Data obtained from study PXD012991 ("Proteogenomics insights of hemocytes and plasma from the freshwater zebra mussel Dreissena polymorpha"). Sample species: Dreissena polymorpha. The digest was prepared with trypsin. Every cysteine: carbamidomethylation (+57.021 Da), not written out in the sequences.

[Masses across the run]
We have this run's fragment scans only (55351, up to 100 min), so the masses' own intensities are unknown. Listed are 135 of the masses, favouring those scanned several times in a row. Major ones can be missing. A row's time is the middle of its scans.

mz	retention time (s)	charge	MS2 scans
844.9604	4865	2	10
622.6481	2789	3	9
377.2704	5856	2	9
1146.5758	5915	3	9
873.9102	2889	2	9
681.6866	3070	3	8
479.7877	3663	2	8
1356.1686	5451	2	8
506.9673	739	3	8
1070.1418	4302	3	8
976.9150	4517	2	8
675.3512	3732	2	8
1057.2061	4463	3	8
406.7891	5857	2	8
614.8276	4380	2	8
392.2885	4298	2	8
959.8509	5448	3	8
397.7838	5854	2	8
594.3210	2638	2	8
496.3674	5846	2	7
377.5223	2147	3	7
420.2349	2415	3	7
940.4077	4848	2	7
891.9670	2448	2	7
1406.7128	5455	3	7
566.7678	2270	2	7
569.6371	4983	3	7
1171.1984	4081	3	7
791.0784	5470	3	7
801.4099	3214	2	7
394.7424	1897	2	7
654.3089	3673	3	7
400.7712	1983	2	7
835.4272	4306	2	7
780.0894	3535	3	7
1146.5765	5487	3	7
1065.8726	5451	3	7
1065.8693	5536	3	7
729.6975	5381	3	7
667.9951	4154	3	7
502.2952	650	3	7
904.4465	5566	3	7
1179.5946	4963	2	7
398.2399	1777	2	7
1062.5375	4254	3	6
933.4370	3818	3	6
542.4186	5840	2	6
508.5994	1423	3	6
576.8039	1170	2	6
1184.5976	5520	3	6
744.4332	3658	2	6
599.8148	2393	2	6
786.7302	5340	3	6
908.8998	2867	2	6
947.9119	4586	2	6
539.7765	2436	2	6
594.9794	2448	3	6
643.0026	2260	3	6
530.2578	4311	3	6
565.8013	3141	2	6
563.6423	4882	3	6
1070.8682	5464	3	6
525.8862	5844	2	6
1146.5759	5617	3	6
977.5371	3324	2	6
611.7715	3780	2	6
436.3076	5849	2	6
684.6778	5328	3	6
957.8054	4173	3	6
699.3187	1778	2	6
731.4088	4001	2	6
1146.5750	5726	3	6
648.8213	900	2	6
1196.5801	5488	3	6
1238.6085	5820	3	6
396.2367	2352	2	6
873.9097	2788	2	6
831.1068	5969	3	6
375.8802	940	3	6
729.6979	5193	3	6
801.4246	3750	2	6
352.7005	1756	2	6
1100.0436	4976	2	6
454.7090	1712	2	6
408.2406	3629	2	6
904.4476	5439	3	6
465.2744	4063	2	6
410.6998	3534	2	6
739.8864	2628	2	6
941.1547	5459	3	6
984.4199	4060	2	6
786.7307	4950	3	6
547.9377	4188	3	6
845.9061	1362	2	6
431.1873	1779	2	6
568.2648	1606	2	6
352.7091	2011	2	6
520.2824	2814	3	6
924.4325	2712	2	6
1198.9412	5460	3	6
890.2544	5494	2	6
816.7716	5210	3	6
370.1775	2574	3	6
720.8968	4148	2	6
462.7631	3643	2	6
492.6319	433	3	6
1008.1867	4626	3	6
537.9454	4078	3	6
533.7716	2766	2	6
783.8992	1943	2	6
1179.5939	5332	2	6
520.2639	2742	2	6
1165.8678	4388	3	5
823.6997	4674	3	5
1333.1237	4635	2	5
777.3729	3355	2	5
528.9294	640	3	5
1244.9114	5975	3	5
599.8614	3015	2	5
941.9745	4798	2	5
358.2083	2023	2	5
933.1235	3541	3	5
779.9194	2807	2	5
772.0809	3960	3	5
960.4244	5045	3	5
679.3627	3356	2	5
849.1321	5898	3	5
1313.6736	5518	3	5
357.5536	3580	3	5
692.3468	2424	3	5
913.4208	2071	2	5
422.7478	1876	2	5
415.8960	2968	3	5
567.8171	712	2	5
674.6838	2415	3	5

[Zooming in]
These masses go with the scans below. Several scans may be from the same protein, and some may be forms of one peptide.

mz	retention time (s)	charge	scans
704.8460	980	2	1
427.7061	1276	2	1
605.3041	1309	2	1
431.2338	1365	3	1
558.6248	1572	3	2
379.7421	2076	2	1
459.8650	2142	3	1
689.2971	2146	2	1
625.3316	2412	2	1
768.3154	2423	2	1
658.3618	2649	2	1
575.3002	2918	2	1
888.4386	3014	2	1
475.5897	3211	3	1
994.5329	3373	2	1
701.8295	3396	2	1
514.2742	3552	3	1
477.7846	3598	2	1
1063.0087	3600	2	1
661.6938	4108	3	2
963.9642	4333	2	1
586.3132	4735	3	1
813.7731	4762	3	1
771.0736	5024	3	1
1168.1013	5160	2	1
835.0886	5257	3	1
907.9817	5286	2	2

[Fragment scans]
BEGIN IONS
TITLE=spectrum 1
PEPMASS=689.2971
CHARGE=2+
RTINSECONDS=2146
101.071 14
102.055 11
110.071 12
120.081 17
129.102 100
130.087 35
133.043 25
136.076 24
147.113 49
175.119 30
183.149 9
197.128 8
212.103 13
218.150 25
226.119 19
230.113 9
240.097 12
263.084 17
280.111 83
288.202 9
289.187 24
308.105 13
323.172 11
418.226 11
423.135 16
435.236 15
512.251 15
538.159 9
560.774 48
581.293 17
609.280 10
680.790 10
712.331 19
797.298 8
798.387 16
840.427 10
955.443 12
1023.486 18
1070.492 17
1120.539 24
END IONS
Proposed peptides:
#1 CFDDKMYEAAK [0.99]
From: Clathrin heavy chain (DPMN_010657, A0A9D4N2J7)
Identified fragments:
129.102 y1-H2O
280.111 a2
147.113 y1
130.087 y1-NH3
133.043 a1
218.150 y2
289.187 y3
136.076 immonium Y
712.331 y6
120.081 immonium F
1070.492 y9
581.293 y5
423.135 b3
308.105 b2
955.443 y8
418.226 y4
102.055 immonium E
680.790 precursor-NH3^2+
840.427 y7
609.280 y10^2+
538.159 b4
797.298 b6

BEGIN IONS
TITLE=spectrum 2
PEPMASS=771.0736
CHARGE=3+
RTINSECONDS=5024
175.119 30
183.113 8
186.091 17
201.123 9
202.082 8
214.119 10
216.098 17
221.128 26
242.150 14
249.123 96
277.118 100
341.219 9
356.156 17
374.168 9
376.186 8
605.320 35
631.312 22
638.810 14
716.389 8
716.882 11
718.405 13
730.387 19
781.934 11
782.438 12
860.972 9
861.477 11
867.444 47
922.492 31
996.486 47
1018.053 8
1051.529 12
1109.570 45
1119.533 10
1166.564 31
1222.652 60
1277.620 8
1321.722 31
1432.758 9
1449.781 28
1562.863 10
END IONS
Proposed peptides:
#1 FEVNTSAIQVLIEHVNNLDR [0.99]
From: Clathrin heavy chain (DPMN_010657, A0A9D4N2J7)
Identified fragments:
277.118 b2
249.123 a2
1222.652 y10
996.486 y8
867.444 y7
1109.570 y9
1321.722 y11
175.119 y1
1449.781 y12
631.312 y5
730.387 y6
216.098 internal NT
242.150 internal IQ
782.438 y13^2+ 13C
716.882 y12-NH3^2+
861.477 y15^2+ 13C
781.934 y13^2+
214.119 internal VN
1562.863 y13
1432.758 y12-NH3
860.972 y15^2+
341.219 internal IQV
374.168 internal NTSA
716.389 y12-H2O^2+
376.186 b3
1018.053 y18^2+

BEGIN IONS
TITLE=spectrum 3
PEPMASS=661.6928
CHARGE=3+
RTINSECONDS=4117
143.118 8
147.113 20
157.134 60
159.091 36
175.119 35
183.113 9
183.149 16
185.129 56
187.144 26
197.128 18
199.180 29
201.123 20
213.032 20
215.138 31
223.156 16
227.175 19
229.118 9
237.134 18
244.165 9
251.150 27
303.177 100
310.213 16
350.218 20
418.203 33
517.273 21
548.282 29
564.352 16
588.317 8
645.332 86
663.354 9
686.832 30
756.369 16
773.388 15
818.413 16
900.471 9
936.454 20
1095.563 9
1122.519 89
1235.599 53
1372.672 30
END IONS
Proposed peptides:
#1 LAITLVHLGEYQGAVDGAR [0.99]
From: Clathrin heavy chain (DPMN_010657, A0A9D4N2J7)
Identified fragments:
303.177 y3
1122.519 y11
645.332 y7
157.134 a2
185.129 b2
1235.599 y12
175.119 y1
418.203 y4
215.138 internal IT
1372.672 y13
686.832 y13^2+
251.150 internal HL
187.144 internal IT-CO
517.273 y5
350.218 internal LVH
936.454 y9
237.134 internal VH
197.128 internal IT-H2O
756.369 y8-NH3
223.156 internal HL-CO
773.388 y8
588.317 y6

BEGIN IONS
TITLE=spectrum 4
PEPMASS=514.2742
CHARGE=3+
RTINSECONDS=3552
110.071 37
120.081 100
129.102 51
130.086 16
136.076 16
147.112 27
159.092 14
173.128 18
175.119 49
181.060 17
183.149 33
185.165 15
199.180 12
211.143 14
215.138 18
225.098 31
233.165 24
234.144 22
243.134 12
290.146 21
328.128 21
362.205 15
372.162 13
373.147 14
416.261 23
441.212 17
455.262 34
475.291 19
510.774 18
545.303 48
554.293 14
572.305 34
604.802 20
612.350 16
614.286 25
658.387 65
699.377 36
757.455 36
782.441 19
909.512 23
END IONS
Proposed peptides:
#1 QNFLEPLSHLQSK [0.99]
From: Uncharacterized protein (DPMN_109812, A0A9D4KBR0)
Identified fragments:
120.081 immonium F
129.102 y1-H2O
110.071 immonium H
699.377 y6
455.262 y8^2+
183.149 internal PL-CO
225.098 b2-H2O
147.112 y1
614.286 b5-H2O
909.512 y8
234.144 y2
475.291 y4
510.774 y9-H2O^2+
215.138 internal LE-CO
130.086 y1-NH3
612.350 y5
362.205 y3
373.147 b3-NH3
211.143 internal PL
372.162 b3-H2O
243.134 internal LE
Probably mixed in: AGKIDSPLVLEQLR [z=3] - y1 175.119, y3 416.261, y4 545.303, b6 572.305, y5 658.387, y6 757.455, b8 782.441

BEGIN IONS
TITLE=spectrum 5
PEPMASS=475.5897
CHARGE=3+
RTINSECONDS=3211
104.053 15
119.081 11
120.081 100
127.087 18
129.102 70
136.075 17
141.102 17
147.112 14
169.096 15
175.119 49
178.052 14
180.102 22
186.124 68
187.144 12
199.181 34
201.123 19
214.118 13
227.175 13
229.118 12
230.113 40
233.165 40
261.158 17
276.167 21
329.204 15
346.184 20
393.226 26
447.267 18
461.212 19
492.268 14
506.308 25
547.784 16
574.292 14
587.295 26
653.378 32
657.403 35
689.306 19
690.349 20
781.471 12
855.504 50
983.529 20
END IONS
Proposed peptides:
#1 NVVESDKFIAFR [0.99]
From: RING-type E3 ubiquitin transferase (DPMN_168917, A0A9D4F6G9)
Identified fragments:
120.081 immonium F
186.124 a2
175.119 y1
653.378 y5
393.226 y3
506.308 y4
983.529 y8
547.784 y9-H2O^2+
492.268 y8^2+
214.118 b2
781.471 y6

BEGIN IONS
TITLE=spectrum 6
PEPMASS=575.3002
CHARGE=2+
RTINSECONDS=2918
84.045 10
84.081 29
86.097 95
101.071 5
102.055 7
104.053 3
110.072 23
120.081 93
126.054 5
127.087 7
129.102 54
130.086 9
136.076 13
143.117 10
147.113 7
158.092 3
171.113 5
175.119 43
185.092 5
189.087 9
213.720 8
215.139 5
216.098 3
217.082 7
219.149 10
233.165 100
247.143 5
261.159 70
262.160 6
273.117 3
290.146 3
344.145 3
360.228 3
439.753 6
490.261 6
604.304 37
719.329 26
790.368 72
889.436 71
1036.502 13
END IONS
Proposed peptides:
#1 LFVADNSIDR [0.99]
From: Enoyl reductase (ER) domain-containing protein (DPMN_012866, A0A9D4S1U4)
Identified fragments:
233.165 a2
86.097 immonium L/I
120.081 immonium F
790.368 y7
889.436 y8
261.159 b2
175.119 y1
604.304 y5
719.329 y6
1036.502 y9
219.149 internal FV-CO
143.117 internal VA-CO
490.261 y4
171.113 internal VA
247.143 internal FV
273.117 y2-NH3
290.146 y2
158.092 y1-NH3
360.228 b3

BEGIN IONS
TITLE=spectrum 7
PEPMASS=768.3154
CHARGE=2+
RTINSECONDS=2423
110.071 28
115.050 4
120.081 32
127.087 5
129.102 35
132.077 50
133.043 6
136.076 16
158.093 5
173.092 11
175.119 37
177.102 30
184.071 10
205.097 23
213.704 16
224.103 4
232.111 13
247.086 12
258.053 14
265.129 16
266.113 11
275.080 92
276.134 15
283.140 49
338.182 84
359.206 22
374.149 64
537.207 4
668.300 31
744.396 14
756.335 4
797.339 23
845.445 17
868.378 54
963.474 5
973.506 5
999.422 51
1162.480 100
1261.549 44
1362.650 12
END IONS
Proposed peptides:
#1 NCVYMAESQDYR [0.99]
From: a variant or close relative of C-type lectin domain-containing protein (DPMN_099163, A0A9D4LFZ7)
Identified fragments:
1162.480 y9
275.080 b2
338.182 y2
374.149 b3
868.378 y7
999.422 y8
1261.549 y10
175.119 y1
668.300 y5
797.339 y6
136.076 immonium Y
258.053 b2-NH3
247.086 a2
133.043 immonium C(cam)
158.093 y1-NH3
537.207 b4

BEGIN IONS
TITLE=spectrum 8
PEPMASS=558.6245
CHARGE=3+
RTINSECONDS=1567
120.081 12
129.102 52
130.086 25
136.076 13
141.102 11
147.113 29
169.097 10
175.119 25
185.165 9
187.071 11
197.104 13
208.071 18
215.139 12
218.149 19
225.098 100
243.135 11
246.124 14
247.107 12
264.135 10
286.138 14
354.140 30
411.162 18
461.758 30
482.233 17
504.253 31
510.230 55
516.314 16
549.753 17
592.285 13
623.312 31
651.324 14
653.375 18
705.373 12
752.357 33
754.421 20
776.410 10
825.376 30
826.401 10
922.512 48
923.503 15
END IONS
Proposed peptides:
#1 SHEGVIEPATHNALAK [0.99]
From: Clathrin heavy chain (DPMN_010657, A0A9D4N2J7)
Identified fragments:
225.098 b2
510.230 b5
129.102 y1-H2O
922.512 y9
752.357 b7
623.312 b6
354.140 b3
461.758 y9^2+
147.113 y1
130.086 y1-NH3
754.421 y7
218.149 y2
653.375 y6
411.162 b4
482.233 a5
516.314 y5
286.138 internal EGV
197.104 a2
592.285 internal PATHNA
215.139 internal IE-CO
141.102 internal PA-CO
187.071 internal EG
243.135 internal IE
169.097 internal PA

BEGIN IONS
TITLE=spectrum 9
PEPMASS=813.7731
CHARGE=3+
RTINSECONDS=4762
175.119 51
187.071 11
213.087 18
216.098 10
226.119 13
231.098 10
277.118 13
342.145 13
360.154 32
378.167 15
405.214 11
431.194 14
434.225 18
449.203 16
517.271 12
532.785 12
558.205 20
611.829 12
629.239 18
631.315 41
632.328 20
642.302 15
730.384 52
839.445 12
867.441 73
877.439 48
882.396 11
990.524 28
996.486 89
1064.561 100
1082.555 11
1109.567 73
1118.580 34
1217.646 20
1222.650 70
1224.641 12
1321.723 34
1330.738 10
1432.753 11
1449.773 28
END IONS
Compared with scan 2, the neutral mass is about 128.10 Da heavier. Shared peaks include that scan's y5, y6, y7, y8, y9, y10, y11 and y12. Moved by the same mass: that scan's b2 to 405.214 (b3 here).
Proposed peptides:
#1 KFEVNTSAIQVLIEHVNNLDR [0.99]
From: Clathrin heavy chain (DPMN_010657, A0A9D4N2J7)
Identified fragments:
996.486 y8
867.441 y7
1109.567 y9
1222.650 y10
730.384 y6
175.119 y1
877.439 b8
631.315 y5
1321.723 y11
1118.580 b10
1449.773 y12
990.524 b9
1217.646 b11
434.225 y7^2+
277.118 internal FE
517.271 y4
611.829 y10^2+
405.214 b3
1432.753 y12-NH3
1082.555 y19^2+
216.098 internal NT
1330.738 b12

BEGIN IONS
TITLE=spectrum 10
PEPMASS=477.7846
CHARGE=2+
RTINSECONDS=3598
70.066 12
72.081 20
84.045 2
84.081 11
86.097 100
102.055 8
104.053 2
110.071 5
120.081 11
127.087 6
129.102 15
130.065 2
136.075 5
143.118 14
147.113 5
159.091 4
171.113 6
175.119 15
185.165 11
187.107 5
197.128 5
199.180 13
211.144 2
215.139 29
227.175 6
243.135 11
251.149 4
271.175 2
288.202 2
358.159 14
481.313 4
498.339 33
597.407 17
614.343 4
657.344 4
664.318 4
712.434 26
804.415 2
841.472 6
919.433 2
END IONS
Proposed peptides:
#1 LEDVPLLR [0.99]
From: Phospholipase A2 (DPMN_033709, A0A9D4M668)
Identified fragments:
86.097 immonium L/I
498.339 y4
215.139 a2
712.434 y6
72.081 immonium V
597.407 y5
175.119 y1
358.159 b3
199.180 internal LL-CO
70.066 immonium P
243.135 b2
102.055 immonium E
841.472 y7
227.175 internal LL
197.128 internal VP
481.313 y4-NH3
271.175 y2-NH3
84.045 immonium E-H2O
288.202 y2
211.144 internal PL

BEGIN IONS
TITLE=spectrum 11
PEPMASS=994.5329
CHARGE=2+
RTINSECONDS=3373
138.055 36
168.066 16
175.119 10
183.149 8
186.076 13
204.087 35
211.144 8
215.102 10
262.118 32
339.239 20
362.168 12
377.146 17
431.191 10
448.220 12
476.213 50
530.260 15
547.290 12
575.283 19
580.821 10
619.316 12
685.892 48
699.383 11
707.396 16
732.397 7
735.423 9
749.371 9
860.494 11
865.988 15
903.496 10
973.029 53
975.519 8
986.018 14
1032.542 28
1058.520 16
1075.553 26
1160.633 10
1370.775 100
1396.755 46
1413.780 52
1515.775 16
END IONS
Proposed peptides: unassigned

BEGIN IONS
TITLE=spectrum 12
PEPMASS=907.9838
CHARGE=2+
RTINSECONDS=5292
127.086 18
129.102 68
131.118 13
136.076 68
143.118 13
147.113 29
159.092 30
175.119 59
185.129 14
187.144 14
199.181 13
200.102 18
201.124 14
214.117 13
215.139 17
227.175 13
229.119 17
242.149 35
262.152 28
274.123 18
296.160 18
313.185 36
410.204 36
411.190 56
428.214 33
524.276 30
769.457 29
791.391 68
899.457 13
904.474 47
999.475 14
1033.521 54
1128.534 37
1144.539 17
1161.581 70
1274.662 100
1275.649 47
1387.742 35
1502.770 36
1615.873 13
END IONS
Proposed peptides:
#1 QALDILQELGETLESR [0.90]
From: Uncharacterized protein (DPMN_109812, A0A9D4KBR0)
Identified fragments:
1274.662 y11
1161.581 y10
791.391 y7
175.119 y1
411.190 b4-NH3
1033.521 y9
904.474 y8
313.185 b3
1502.770 y13
410.204 b4-H2O
242.149 internal LQ
1387.742 y12
428.214 b4
524.276 b5-NH3
262.152 y2
296.160 b3-NH3
200.102 b2
215.139 internal TL
229.119 internal LD
1144.539 y10-NH3
201.124 internal LD-CO
187.144 internal TL-CO
185.129 internal AL
1615.873 y14
227.175 internal IL
899.457 precursor-NH3^2+
199.181 internal IL-CO

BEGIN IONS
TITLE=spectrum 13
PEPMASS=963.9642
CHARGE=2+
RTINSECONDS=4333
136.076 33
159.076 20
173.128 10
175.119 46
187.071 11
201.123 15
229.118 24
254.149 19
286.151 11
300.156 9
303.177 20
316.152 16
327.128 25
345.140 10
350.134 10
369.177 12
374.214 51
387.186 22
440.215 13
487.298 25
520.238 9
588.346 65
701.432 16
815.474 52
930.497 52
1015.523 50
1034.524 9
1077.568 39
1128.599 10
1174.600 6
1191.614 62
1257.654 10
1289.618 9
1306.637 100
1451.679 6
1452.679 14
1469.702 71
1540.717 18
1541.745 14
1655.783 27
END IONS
Proposed peptides:
#1 ASIDAYDNFDNITLAQR [0.99]
From: Clathrin heavy chain (DPMN_010657, A0A9D4N2J7)
Identified fragments:
1306.637 y11
1469.702 y12
588.346 y5
1191.614 y10
930.497 y8
815.474 y7
374.214 y3
175.119 y1
1077.568 y9
136.076 immonium Y
487.298 y4
229.118 internal ID
387.186 b4
303.177 y2
159.076 b2
254.149 b3-H2O
316.152 internal SID
701.432 y6
201.123 internal SI
1452.679 y12-NH3
440.215 b5-H2O
369.177 b4-H2O
286.151 y2-NH3
187.071 internal DA
173.128 internal SI-CO
350.134 internal DAY
1289.618 y11-NH3
300.156 internal IDA
1451.679 y12-H2O

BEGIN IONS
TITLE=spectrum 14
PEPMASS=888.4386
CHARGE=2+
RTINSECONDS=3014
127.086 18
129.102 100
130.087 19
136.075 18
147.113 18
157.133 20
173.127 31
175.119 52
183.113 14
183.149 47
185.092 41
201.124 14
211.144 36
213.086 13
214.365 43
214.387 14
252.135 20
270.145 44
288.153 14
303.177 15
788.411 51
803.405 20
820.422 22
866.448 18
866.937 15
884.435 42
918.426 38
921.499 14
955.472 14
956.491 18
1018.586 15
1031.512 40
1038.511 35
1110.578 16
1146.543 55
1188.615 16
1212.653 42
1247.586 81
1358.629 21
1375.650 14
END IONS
Proposed peptides:
#1 ISSLQTDLDNSEAVQR [0.99]
From: Rab GTPase-binding effector protein 1 (DPMN_015510, A0A9D4N9A3)
Identified fragments:
1247.586 y11
1146.543 y10
175.119 y1
270.145 b3-H2O
1031.512 y9
918.426 y8
173.127 a2
1358.629 y12-NH3
803.405 y7
303.177 y2
1375.650 y12
183.113 b2-H2O
201.124 b2
288.153 b3
955.472 b9-H2O

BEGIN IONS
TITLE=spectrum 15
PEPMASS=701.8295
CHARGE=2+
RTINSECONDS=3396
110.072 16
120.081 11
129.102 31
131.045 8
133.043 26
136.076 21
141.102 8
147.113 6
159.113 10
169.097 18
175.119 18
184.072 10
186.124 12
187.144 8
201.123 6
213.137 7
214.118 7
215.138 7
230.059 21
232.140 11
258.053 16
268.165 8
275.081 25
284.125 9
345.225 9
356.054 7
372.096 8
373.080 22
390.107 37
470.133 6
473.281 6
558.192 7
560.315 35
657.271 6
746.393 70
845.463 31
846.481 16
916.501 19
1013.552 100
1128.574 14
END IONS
Proposed peptides:
#1 CNDPAVWSQLGR [0.99]
From: Clathrin heavy chain (DPMN_010657, A0A9D4N2J7)
Identified fragments:
1013.552 y9
746.393 y6
390.107 b3
560.315 y5
845.463 y7
133.043 a1
275.081 b2
373.080 b3-NH3
916.501 y8
169.097 internal PA
175.119 y1
258.053 b2-NH3
1128.574 y10
232.140 y2
284.125 internal DPA
345.225 y3
372.096 b3-H2O
141.102 internal PA-CO
268.165 internal PAV
558.192 b5
473.281 y4
470.133 b4-NH3
657.271 b6

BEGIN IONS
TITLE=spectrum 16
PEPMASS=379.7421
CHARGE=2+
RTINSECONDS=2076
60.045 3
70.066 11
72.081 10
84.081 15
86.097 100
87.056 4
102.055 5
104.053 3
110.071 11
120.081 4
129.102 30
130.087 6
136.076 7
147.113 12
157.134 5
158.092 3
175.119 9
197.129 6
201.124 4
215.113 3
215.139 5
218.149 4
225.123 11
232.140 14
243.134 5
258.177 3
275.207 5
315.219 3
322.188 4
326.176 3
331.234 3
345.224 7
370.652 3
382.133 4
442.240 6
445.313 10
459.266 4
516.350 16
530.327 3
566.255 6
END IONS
Proposed peptides:
#1 (+42.01)-SLAGLKK [0.99]
From: Uncharacterized protein (DPMN_109812, A0A9D4KBR0)
Identified fragments:
86.097 immonium L/I
129.102 y1-H2O
516.350 y5
84.081 immonium K-NH3
147.113 y1
225.123 b2-H2O
445.313 y4
130.087 y1-NH3
102.055 a1
243.134 b2
215.139 a2
275.207 y2
60.045 immonium S
315.219 y6^2+
Probably mixed in: ALHEDLNIGR [z=3] - y1 175.119, y2 232.140, b3 322.188, y3 345.224, y4 459.266, b5 566.255

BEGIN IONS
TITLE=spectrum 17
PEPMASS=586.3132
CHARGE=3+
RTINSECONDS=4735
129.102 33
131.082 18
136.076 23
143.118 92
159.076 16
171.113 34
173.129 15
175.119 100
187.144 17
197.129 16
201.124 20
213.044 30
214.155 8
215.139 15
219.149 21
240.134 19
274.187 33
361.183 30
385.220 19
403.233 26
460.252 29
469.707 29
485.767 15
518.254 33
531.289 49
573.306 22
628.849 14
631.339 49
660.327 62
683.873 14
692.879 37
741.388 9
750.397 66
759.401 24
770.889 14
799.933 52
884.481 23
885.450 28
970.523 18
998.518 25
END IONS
Proposed peptides:
#1 GTVDQVRELVEAVADR [0.99]
From: Enoyl reductase (ER) domain-containing protein (DPMN_012866, A0A9D4S1U4)
Identified fragments:
175.119 y1
143.118 internal AV-CO
750.397 y13^2+
660.327 y6
799.933 y14^2+
531.289 y5
692.879 y12^2+
171.113 internal AV
361.183 y3
460.252 y4
885.450 b8
998.518 b9
759.401 y7
201.124 internal TV
385.220 internal VRE
240.134 b3-H2O
131.082 a2
159.076 b2
173.129 internal TV-CO
628.849 y11^2+
683.873 y12-H2O^2+
741.388 y7-H2O

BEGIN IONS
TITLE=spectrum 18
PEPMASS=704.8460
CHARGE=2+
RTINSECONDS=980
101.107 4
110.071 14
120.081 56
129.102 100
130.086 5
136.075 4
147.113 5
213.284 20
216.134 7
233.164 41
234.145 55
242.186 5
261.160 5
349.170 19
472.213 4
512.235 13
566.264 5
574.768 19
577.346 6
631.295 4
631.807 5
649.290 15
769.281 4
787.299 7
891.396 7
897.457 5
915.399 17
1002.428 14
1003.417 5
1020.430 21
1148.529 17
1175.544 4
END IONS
Proposed peptides:
#1 FLKENQHYDSK [0.99]
From: Clathrin heavy chain (DPMN_010657, A0A9D4N2J7)
Identified fragments:
129.102 y1-H2O
120.081 immonium F
234.145 y2
233.164 a2
1020.430 y8
349.170 y3
574.768 y9^2+
1148.529 y9
649.290 y5
1002.428 y8-H2O
110.071 immonium H
512.235 y4
891.396 y7
216.134 y2-H2O
147.113 y1
242.186 internal LK
897.457 b7
130.086 y1-NH3
1003.417 y8-NH3
261.160 b2
1175.544 b9
136.075 immonium Y
101.107 immonium K

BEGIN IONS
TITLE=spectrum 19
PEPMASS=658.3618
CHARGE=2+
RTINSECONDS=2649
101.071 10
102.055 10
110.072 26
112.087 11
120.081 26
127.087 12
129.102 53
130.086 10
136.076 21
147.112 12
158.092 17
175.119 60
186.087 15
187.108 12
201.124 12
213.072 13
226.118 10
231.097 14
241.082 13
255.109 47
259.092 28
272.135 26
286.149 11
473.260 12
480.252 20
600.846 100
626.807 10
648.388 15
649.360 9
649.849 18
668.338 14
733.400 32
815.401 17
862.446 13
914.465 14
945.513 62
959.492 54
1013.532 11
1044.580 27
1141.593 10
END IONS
Proposed peptides:
#1 DRVPAEFVVQR [0.99]
From: Mannosyl-oligosaccharide glucosidase (DPMN_165319, A0A9D4EWX5)
Identified fragments:
600.846 y10^2+
945.513 y8
175.119 y1
255.109 b2-NH3
1044.580 y9
272.135 b2
120.081 immonium F
649.849 precursor-NH3^2+
158.092 y1-NH3
815.401 b7
648.388 y5
668.338 b6
914.465 b8
473.260 y8^2+
1013.532 b9
286.149 y2-NH3
112.087 immonium R-NH3
102.055 immonium E
1141.593 b10
101.071 immonium Q
649.360 precursor-H2O^2+

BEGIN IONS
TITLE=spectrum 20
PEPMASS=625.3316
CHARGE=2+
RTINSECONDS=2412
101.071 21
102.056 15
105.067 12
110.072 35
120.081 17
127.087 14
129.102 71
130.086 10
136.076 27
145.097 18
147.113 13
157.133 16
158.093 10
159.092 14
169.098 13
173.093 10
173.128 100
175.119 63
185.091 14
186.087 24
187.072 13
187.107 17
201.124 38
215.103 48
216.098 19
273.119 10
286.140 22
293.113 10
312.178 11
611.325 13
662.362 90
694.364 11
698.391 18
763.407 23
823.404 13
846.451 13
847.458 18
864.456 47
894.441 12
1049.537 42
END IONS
Proposed peptides:
#1 SLGQTTPLYNR [0.99]
From: Mannosyl-oligosaccharide glucosidase (DPMN_165319, A0A9D4EWX5)
Identified fragments:
173.128 a2
662.362 y5
175.119 y1
864.456 y7
1049.537 y9
201.124 b2
136.076 immonium Y
186.087 internal GQ
763.407 y6
101.071 immonium Q
846.451 y7-H2O
158.093 y1-NH3

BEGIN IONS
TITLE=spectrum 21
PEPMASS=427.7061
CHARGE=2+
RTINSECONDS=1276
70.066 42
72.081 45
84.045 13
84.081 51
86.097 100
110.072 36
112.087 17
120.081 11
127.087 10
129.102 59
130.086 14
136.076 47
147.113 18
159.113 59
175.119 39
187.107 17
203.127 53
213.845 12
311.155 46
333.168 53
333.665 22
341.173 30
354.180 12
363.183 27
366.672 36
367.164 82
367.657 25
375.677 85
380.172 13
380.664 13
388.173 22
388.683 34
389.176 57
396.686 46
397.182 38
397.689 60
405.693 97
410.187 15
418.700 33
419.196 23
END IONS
Proposed peptides: no confident match

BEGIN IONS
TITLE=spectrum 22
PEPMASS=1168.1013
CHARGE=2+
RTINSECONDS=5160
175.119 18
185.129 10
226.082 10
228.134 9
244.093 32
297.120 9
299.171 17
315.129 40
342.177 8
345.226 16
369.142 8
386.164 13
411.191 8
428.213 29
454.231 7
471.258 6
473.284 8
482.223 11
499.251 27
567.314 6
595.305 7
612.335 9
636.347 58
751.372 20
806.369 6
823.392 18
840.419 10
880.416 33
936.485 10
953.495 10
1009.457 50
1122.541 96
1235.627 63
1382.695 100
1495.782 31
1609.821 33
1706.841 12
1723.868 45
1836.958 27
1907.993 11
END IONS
Proposed peptides:
#1 AINEALNNLFILEEDYQGLR [0.99]
From: Clathrin heavy chain (DPMN_010657, A0A9D4N2J7)
Identified fragments:
1382.695 y11
1122.541 y9
1235.627 y10
636.347 y5
1009.457 y8
1723.868 y14
315.129 internal NEA
1609.821 y13
880.416 y7
244.093 internal NE
1495.782 y12
428.213 b4
1836.958 y15
499.251 b5
751.372 y6
823.392 b8-NH3
175.119 y1
299.171 b3
345.226 y3
1706.841 y14-NH3
482.223 b5-NH3
1907.993 y16
185.129 b2
936.485 b9-NH3
840.419 b8
226.082 internal NE-H2O
953.495 b9
297.120 internal NEA-H2O
612.335 b6
228.134 internal IN
473.284 y4
411.191 b4-NH3
342.177 internal LNN
595.305 b6-NH3
471.258 a5

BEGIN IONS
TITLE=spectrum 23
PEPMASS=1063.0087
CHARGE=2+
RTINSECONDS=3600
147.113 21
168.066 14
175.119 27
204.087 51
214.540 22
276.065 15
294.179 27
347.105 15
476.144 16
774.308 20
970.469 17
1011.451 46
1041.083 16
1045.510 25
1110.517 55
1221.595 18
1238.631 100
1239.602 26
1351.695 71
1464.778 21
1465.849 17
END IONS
Proposed peptides:
#1 GQCDAELIKVCNENSLFK [0.90]
From: Clathrin heavy chain (DPMN_010657, A0A9D4N2J7)
Identified fragments:
1238.631 y10
1351.695 y11
1110.517 y9
1011.451 y8
294.179 y2
1464.778 y12
147.113 y1
774.308 b7
1221.595 y10-NH3
970.469 y16^2+
476.144 internal CDAE
276.065 internal CD

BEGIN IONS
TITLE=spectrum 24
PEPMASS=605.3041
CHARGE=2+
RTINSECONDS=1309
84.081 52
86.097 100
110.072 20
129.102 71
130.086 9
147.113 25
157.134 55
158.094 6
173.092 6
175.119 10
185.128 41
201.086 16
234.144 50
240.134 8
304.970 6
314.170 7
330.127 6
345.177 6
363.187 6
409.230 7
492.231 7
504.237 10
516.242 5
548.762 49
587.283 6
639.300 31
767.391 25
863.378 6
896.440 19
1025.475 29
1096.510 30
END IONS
Proposed peptides:
#1 IAEEKFEESK [0.99]
From: Uncharacterized protein (DPMN_109812, A0A9D4KBR0)
Identified fragments:
86.097 immonium L/I
129.102 y1-H2O
157.134 a2
84.081 immonium K-NH3
234.144 y2
548.762 y9^2+
185.128 b2
639.300 y5
1096.510 y9
1025.475 y8
767.391 y6
147.113 y1
896.440 y7
201.086 internal AE
504.237 y8-H2O^2+
130.086 y1-NH3
314.170 b3
492.231 y4
363.187 y3
330.127 internal AEE
345.177 y3-H2O
173.092 internal AE-CO

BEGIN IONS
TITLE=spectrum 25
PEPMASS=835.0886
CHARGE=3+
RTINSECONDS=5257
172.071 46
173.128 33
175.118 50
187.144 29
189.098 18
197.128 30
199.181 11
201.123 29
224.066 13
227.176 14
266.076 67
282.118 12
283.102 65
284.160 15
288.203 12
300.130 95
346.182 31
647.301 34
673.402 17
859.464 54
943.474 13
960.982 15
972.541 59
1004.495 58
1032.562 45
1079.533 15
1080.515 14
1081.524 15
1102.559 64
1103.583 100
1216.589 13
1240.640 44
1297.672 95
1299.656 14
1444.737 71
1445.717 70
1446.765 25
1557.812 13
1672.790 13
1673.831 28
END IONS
Proposed peptides:
#1 NGQPVSFTDIFGHMIGETLLGNR [0.99]
From: Phospholipase A2 (DPMN_033709, A0A9D4M668)
Identified fragments:
1103.583 y10
1297.672 y12
300.130 b3
1444.737 y13
283.102 b3-NH3
1102.559 y20^2+
972.541 y9
1004.495 y18^2+
859.464 y8
175.118 y1
172.071 b2
1240.640 y11
647.301 internal PVSFTD
346.182 y3
197.128 internal PV
673.402 y6
960.982 y17^2+
284.160 internal PVS
1079.533 b20^2+
227.176 internal LL
1557.812 y14
282.118 b3-H2O
199.181 internal LL-CO

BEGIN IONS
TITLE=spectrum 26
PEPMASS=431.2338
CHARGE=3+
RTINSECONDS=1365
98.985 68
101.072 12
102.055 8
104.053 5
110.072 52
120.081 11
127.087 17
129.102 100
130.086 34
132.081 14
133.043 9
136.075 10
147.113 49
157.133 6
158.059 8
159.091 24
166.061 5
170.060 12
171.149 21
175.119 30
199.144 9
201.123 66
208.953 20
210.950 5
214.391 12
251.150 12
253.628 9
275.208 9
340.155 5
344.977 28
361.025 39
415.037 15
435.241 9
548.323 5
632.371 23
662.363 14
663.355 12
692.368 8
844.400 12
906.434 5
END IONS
Proposed peptides:
#1 WKQSVDLCKK [0.99]
From: Clathrin heavy chain (DPMN_010657, A0A9D4N2J7)
Identified fragments:
129.102 y1-H2O
147.113 y1
130.086 y1-NH3
159.091 immonium W
663.355 y5
101.072 immonium Q
133.043 immonium C(cam)
275.208 y2
435.241 y3
548.323 y4

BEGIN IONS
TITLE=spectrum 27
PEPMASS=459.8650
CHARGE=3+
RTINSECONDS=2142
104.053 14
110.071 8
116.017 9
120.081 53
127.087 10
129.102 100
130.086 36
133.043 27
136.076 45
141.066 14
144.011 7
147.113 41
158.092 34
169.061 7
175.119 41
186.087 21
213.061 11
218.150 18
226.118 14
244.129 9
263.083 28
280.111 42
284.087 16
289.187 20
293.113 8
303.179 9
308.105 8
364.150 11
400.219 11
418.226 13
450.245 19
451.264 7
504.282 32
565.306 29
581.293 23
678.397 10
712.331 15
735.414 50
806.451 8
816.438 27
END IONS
The same neutral mass as scan 1, in a different charge state and at about the same time. Recurring here: that scan's b2, y1, y2, y3, y4, y5 and y6.
Proposed peptides:
#1 CFDDKMYEAAK [0.99]
From: Clathrin heavy chain (DPMN_010657, A0A9D4N2J7)
Identified fragments:
129.102 y1-H2O
120.081 immonium F
136.076 immonium Y
280.111 a2
147.113 y1
130.086 y1-NH3
133.043 a1
581.293 y5
289.187 y3
218.150 y2
712.331 y6
104.053 immonium M
418.226 y4
400.219 y4-H2O
364.150 internal YEA
244.129 internal DK
293.113 internal YE
308.105 b2

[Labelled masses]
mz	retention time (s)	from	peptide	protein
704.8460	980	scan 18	FLKENQHYDSK	Clathrin heavy chain (A0A9D4N2J7)
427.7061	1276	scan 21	not assigned	-
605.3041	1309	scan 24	IAEEKFEESK	Uncharacterized protein (A0A9D4KBR0)
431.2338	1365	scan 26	WKQSVDLCKK	Clathrin heavy chain (A0A9D4N2J7)
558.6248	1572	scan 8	SHEGVIEPATHNALAK	Clathrin heavy chain (A0A9D4N2J7)
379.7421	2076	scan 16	(+42.01)-SLAGLKK	Uncharacterized protein (A0A9D4KBR0)
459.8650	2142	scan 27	CFDDKMYEAAK	Clathrin heavy chain (A0A9D4N2J7)
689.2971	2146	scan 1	CFDDKMYEAAK	Clathrin heavy chain (A0A9D4N2J7)
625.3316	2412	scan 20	SLGQTTPLYNR	Mannosyl-oligosaccharide glucosidase (A0A9D4EWX5)
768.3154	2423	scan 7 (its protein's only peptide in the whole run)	NCVYMAESQDYR	a variant or close relative of C-type lectin domain-containing protein (A0A9D4LFZ7) (rests on one peptide)
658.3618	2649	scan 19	DRVPAEFVVQR	Mannosyl-oligosaccharide glucosidase (A0A9D4EWX5)
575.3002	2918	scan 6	LFVADNSIDR	Enoyl reductase (ER) domain-containing protein (A0A9D4S1U4)
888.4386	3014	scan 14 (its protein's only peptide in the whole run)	ISSLQTDLDNSEAVQR	Rab GTPase-binding effector protein 1 (A0A9D4N9A3) (rests on one peptide)
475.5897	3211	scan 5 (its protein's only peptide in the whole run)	NVVESDKFIAFR	RING-type E3 ubiquitin transferase (A0A9D4F6G9) (rests on one peptide)
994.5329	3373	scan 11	not assigned	-
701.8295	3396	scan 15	CNDPAVWSQLGR	Clathrin heavy chain (A0A9D4N2J7)
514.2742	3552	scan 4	QNFLEPLSHLQSK	Uncharacterized protein (A0A9D4KBR0)
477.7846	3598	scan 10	LEDVPLLR	Phospholipase A2 (A0A9D4M668)
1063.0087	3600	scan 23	GQCDAELIKVCNENSLFK	Clathrin heavy chain (A0A9D4N2J7)
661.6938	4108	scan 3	LAITLVHLGEYQGAVDGAR	Clathrin heavy chain (A0A9D4N2J7)
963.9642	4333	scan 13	ASIDAYDNFDNITLAQR	Clathrin heavy chain (A0A9D4N2J7)
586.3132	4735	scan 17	GTVDQVRELVEAVADR	Enoyl reductase (ER) domain-containing protein (A0A9D4S1U4)
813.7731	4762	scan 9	KFEVNTSAIQVLIEHVNNLDR	Clathrin heavy chain (A0A9D4N2J7)
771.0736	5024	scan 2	FEVNTSAIQVLIEHVNNLDR	Clathrin heavy chain (A0A9D4N2J7)
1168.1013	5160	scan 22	AINEALNNLFILEEDYQGLR	Clathrin heavy chain (A0A9D4N2J7)
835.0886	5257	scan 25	NGQPVSFTDIFGHMIGETLLGNR	Phospholipase A2 (A0A9D4M668)
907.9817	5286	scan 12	QALDILQELGETLESR	Uncharacterized protein (A0A9D4KBR0)

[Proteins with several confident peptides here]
- Scans 1, 2, 3, 8, 9, 13, 15, 18, 22, 23, 26 and 27: 11 peptides of Clathrin heavy chain (DPMN_010657, A0A9D4N2J7). These scans cover residues 168-183, 195-205, 226-243, 376-396, 404-415, 507-517, 529-547, 764-800 and 823-832 of its 974 residues.
- Scans 4, 12, 16 and 24: 4 peptides of Uncharacterized protein (DPMN_109812, A0A9D4KBR0). These scans cover residues 2-8, 137-149, 194-203 and 237-252 of its 365 residues.
- Scans 6 and 17: 2 peptides of Enoyl reductase (ER) domain-containing protein (DPMN_012866, A0A9D4S1U4). These scans cover residues 197-206 and 298-313 of its 363 residues.
- Scans 10 and 25: 2 peptides of Phospholipase A2 (DPMN_033709, A0A9D4M668). These scans cover residues 289-311 and 769-776 of its 830 residues.
- Scans 19 and 20: 2 peptides of Mannosyl-oligosaccharide glucosidase (DPMN_165319, A0A9D4EWX5). These scans cover residues 462-472 and 703-713 of its 811 residues.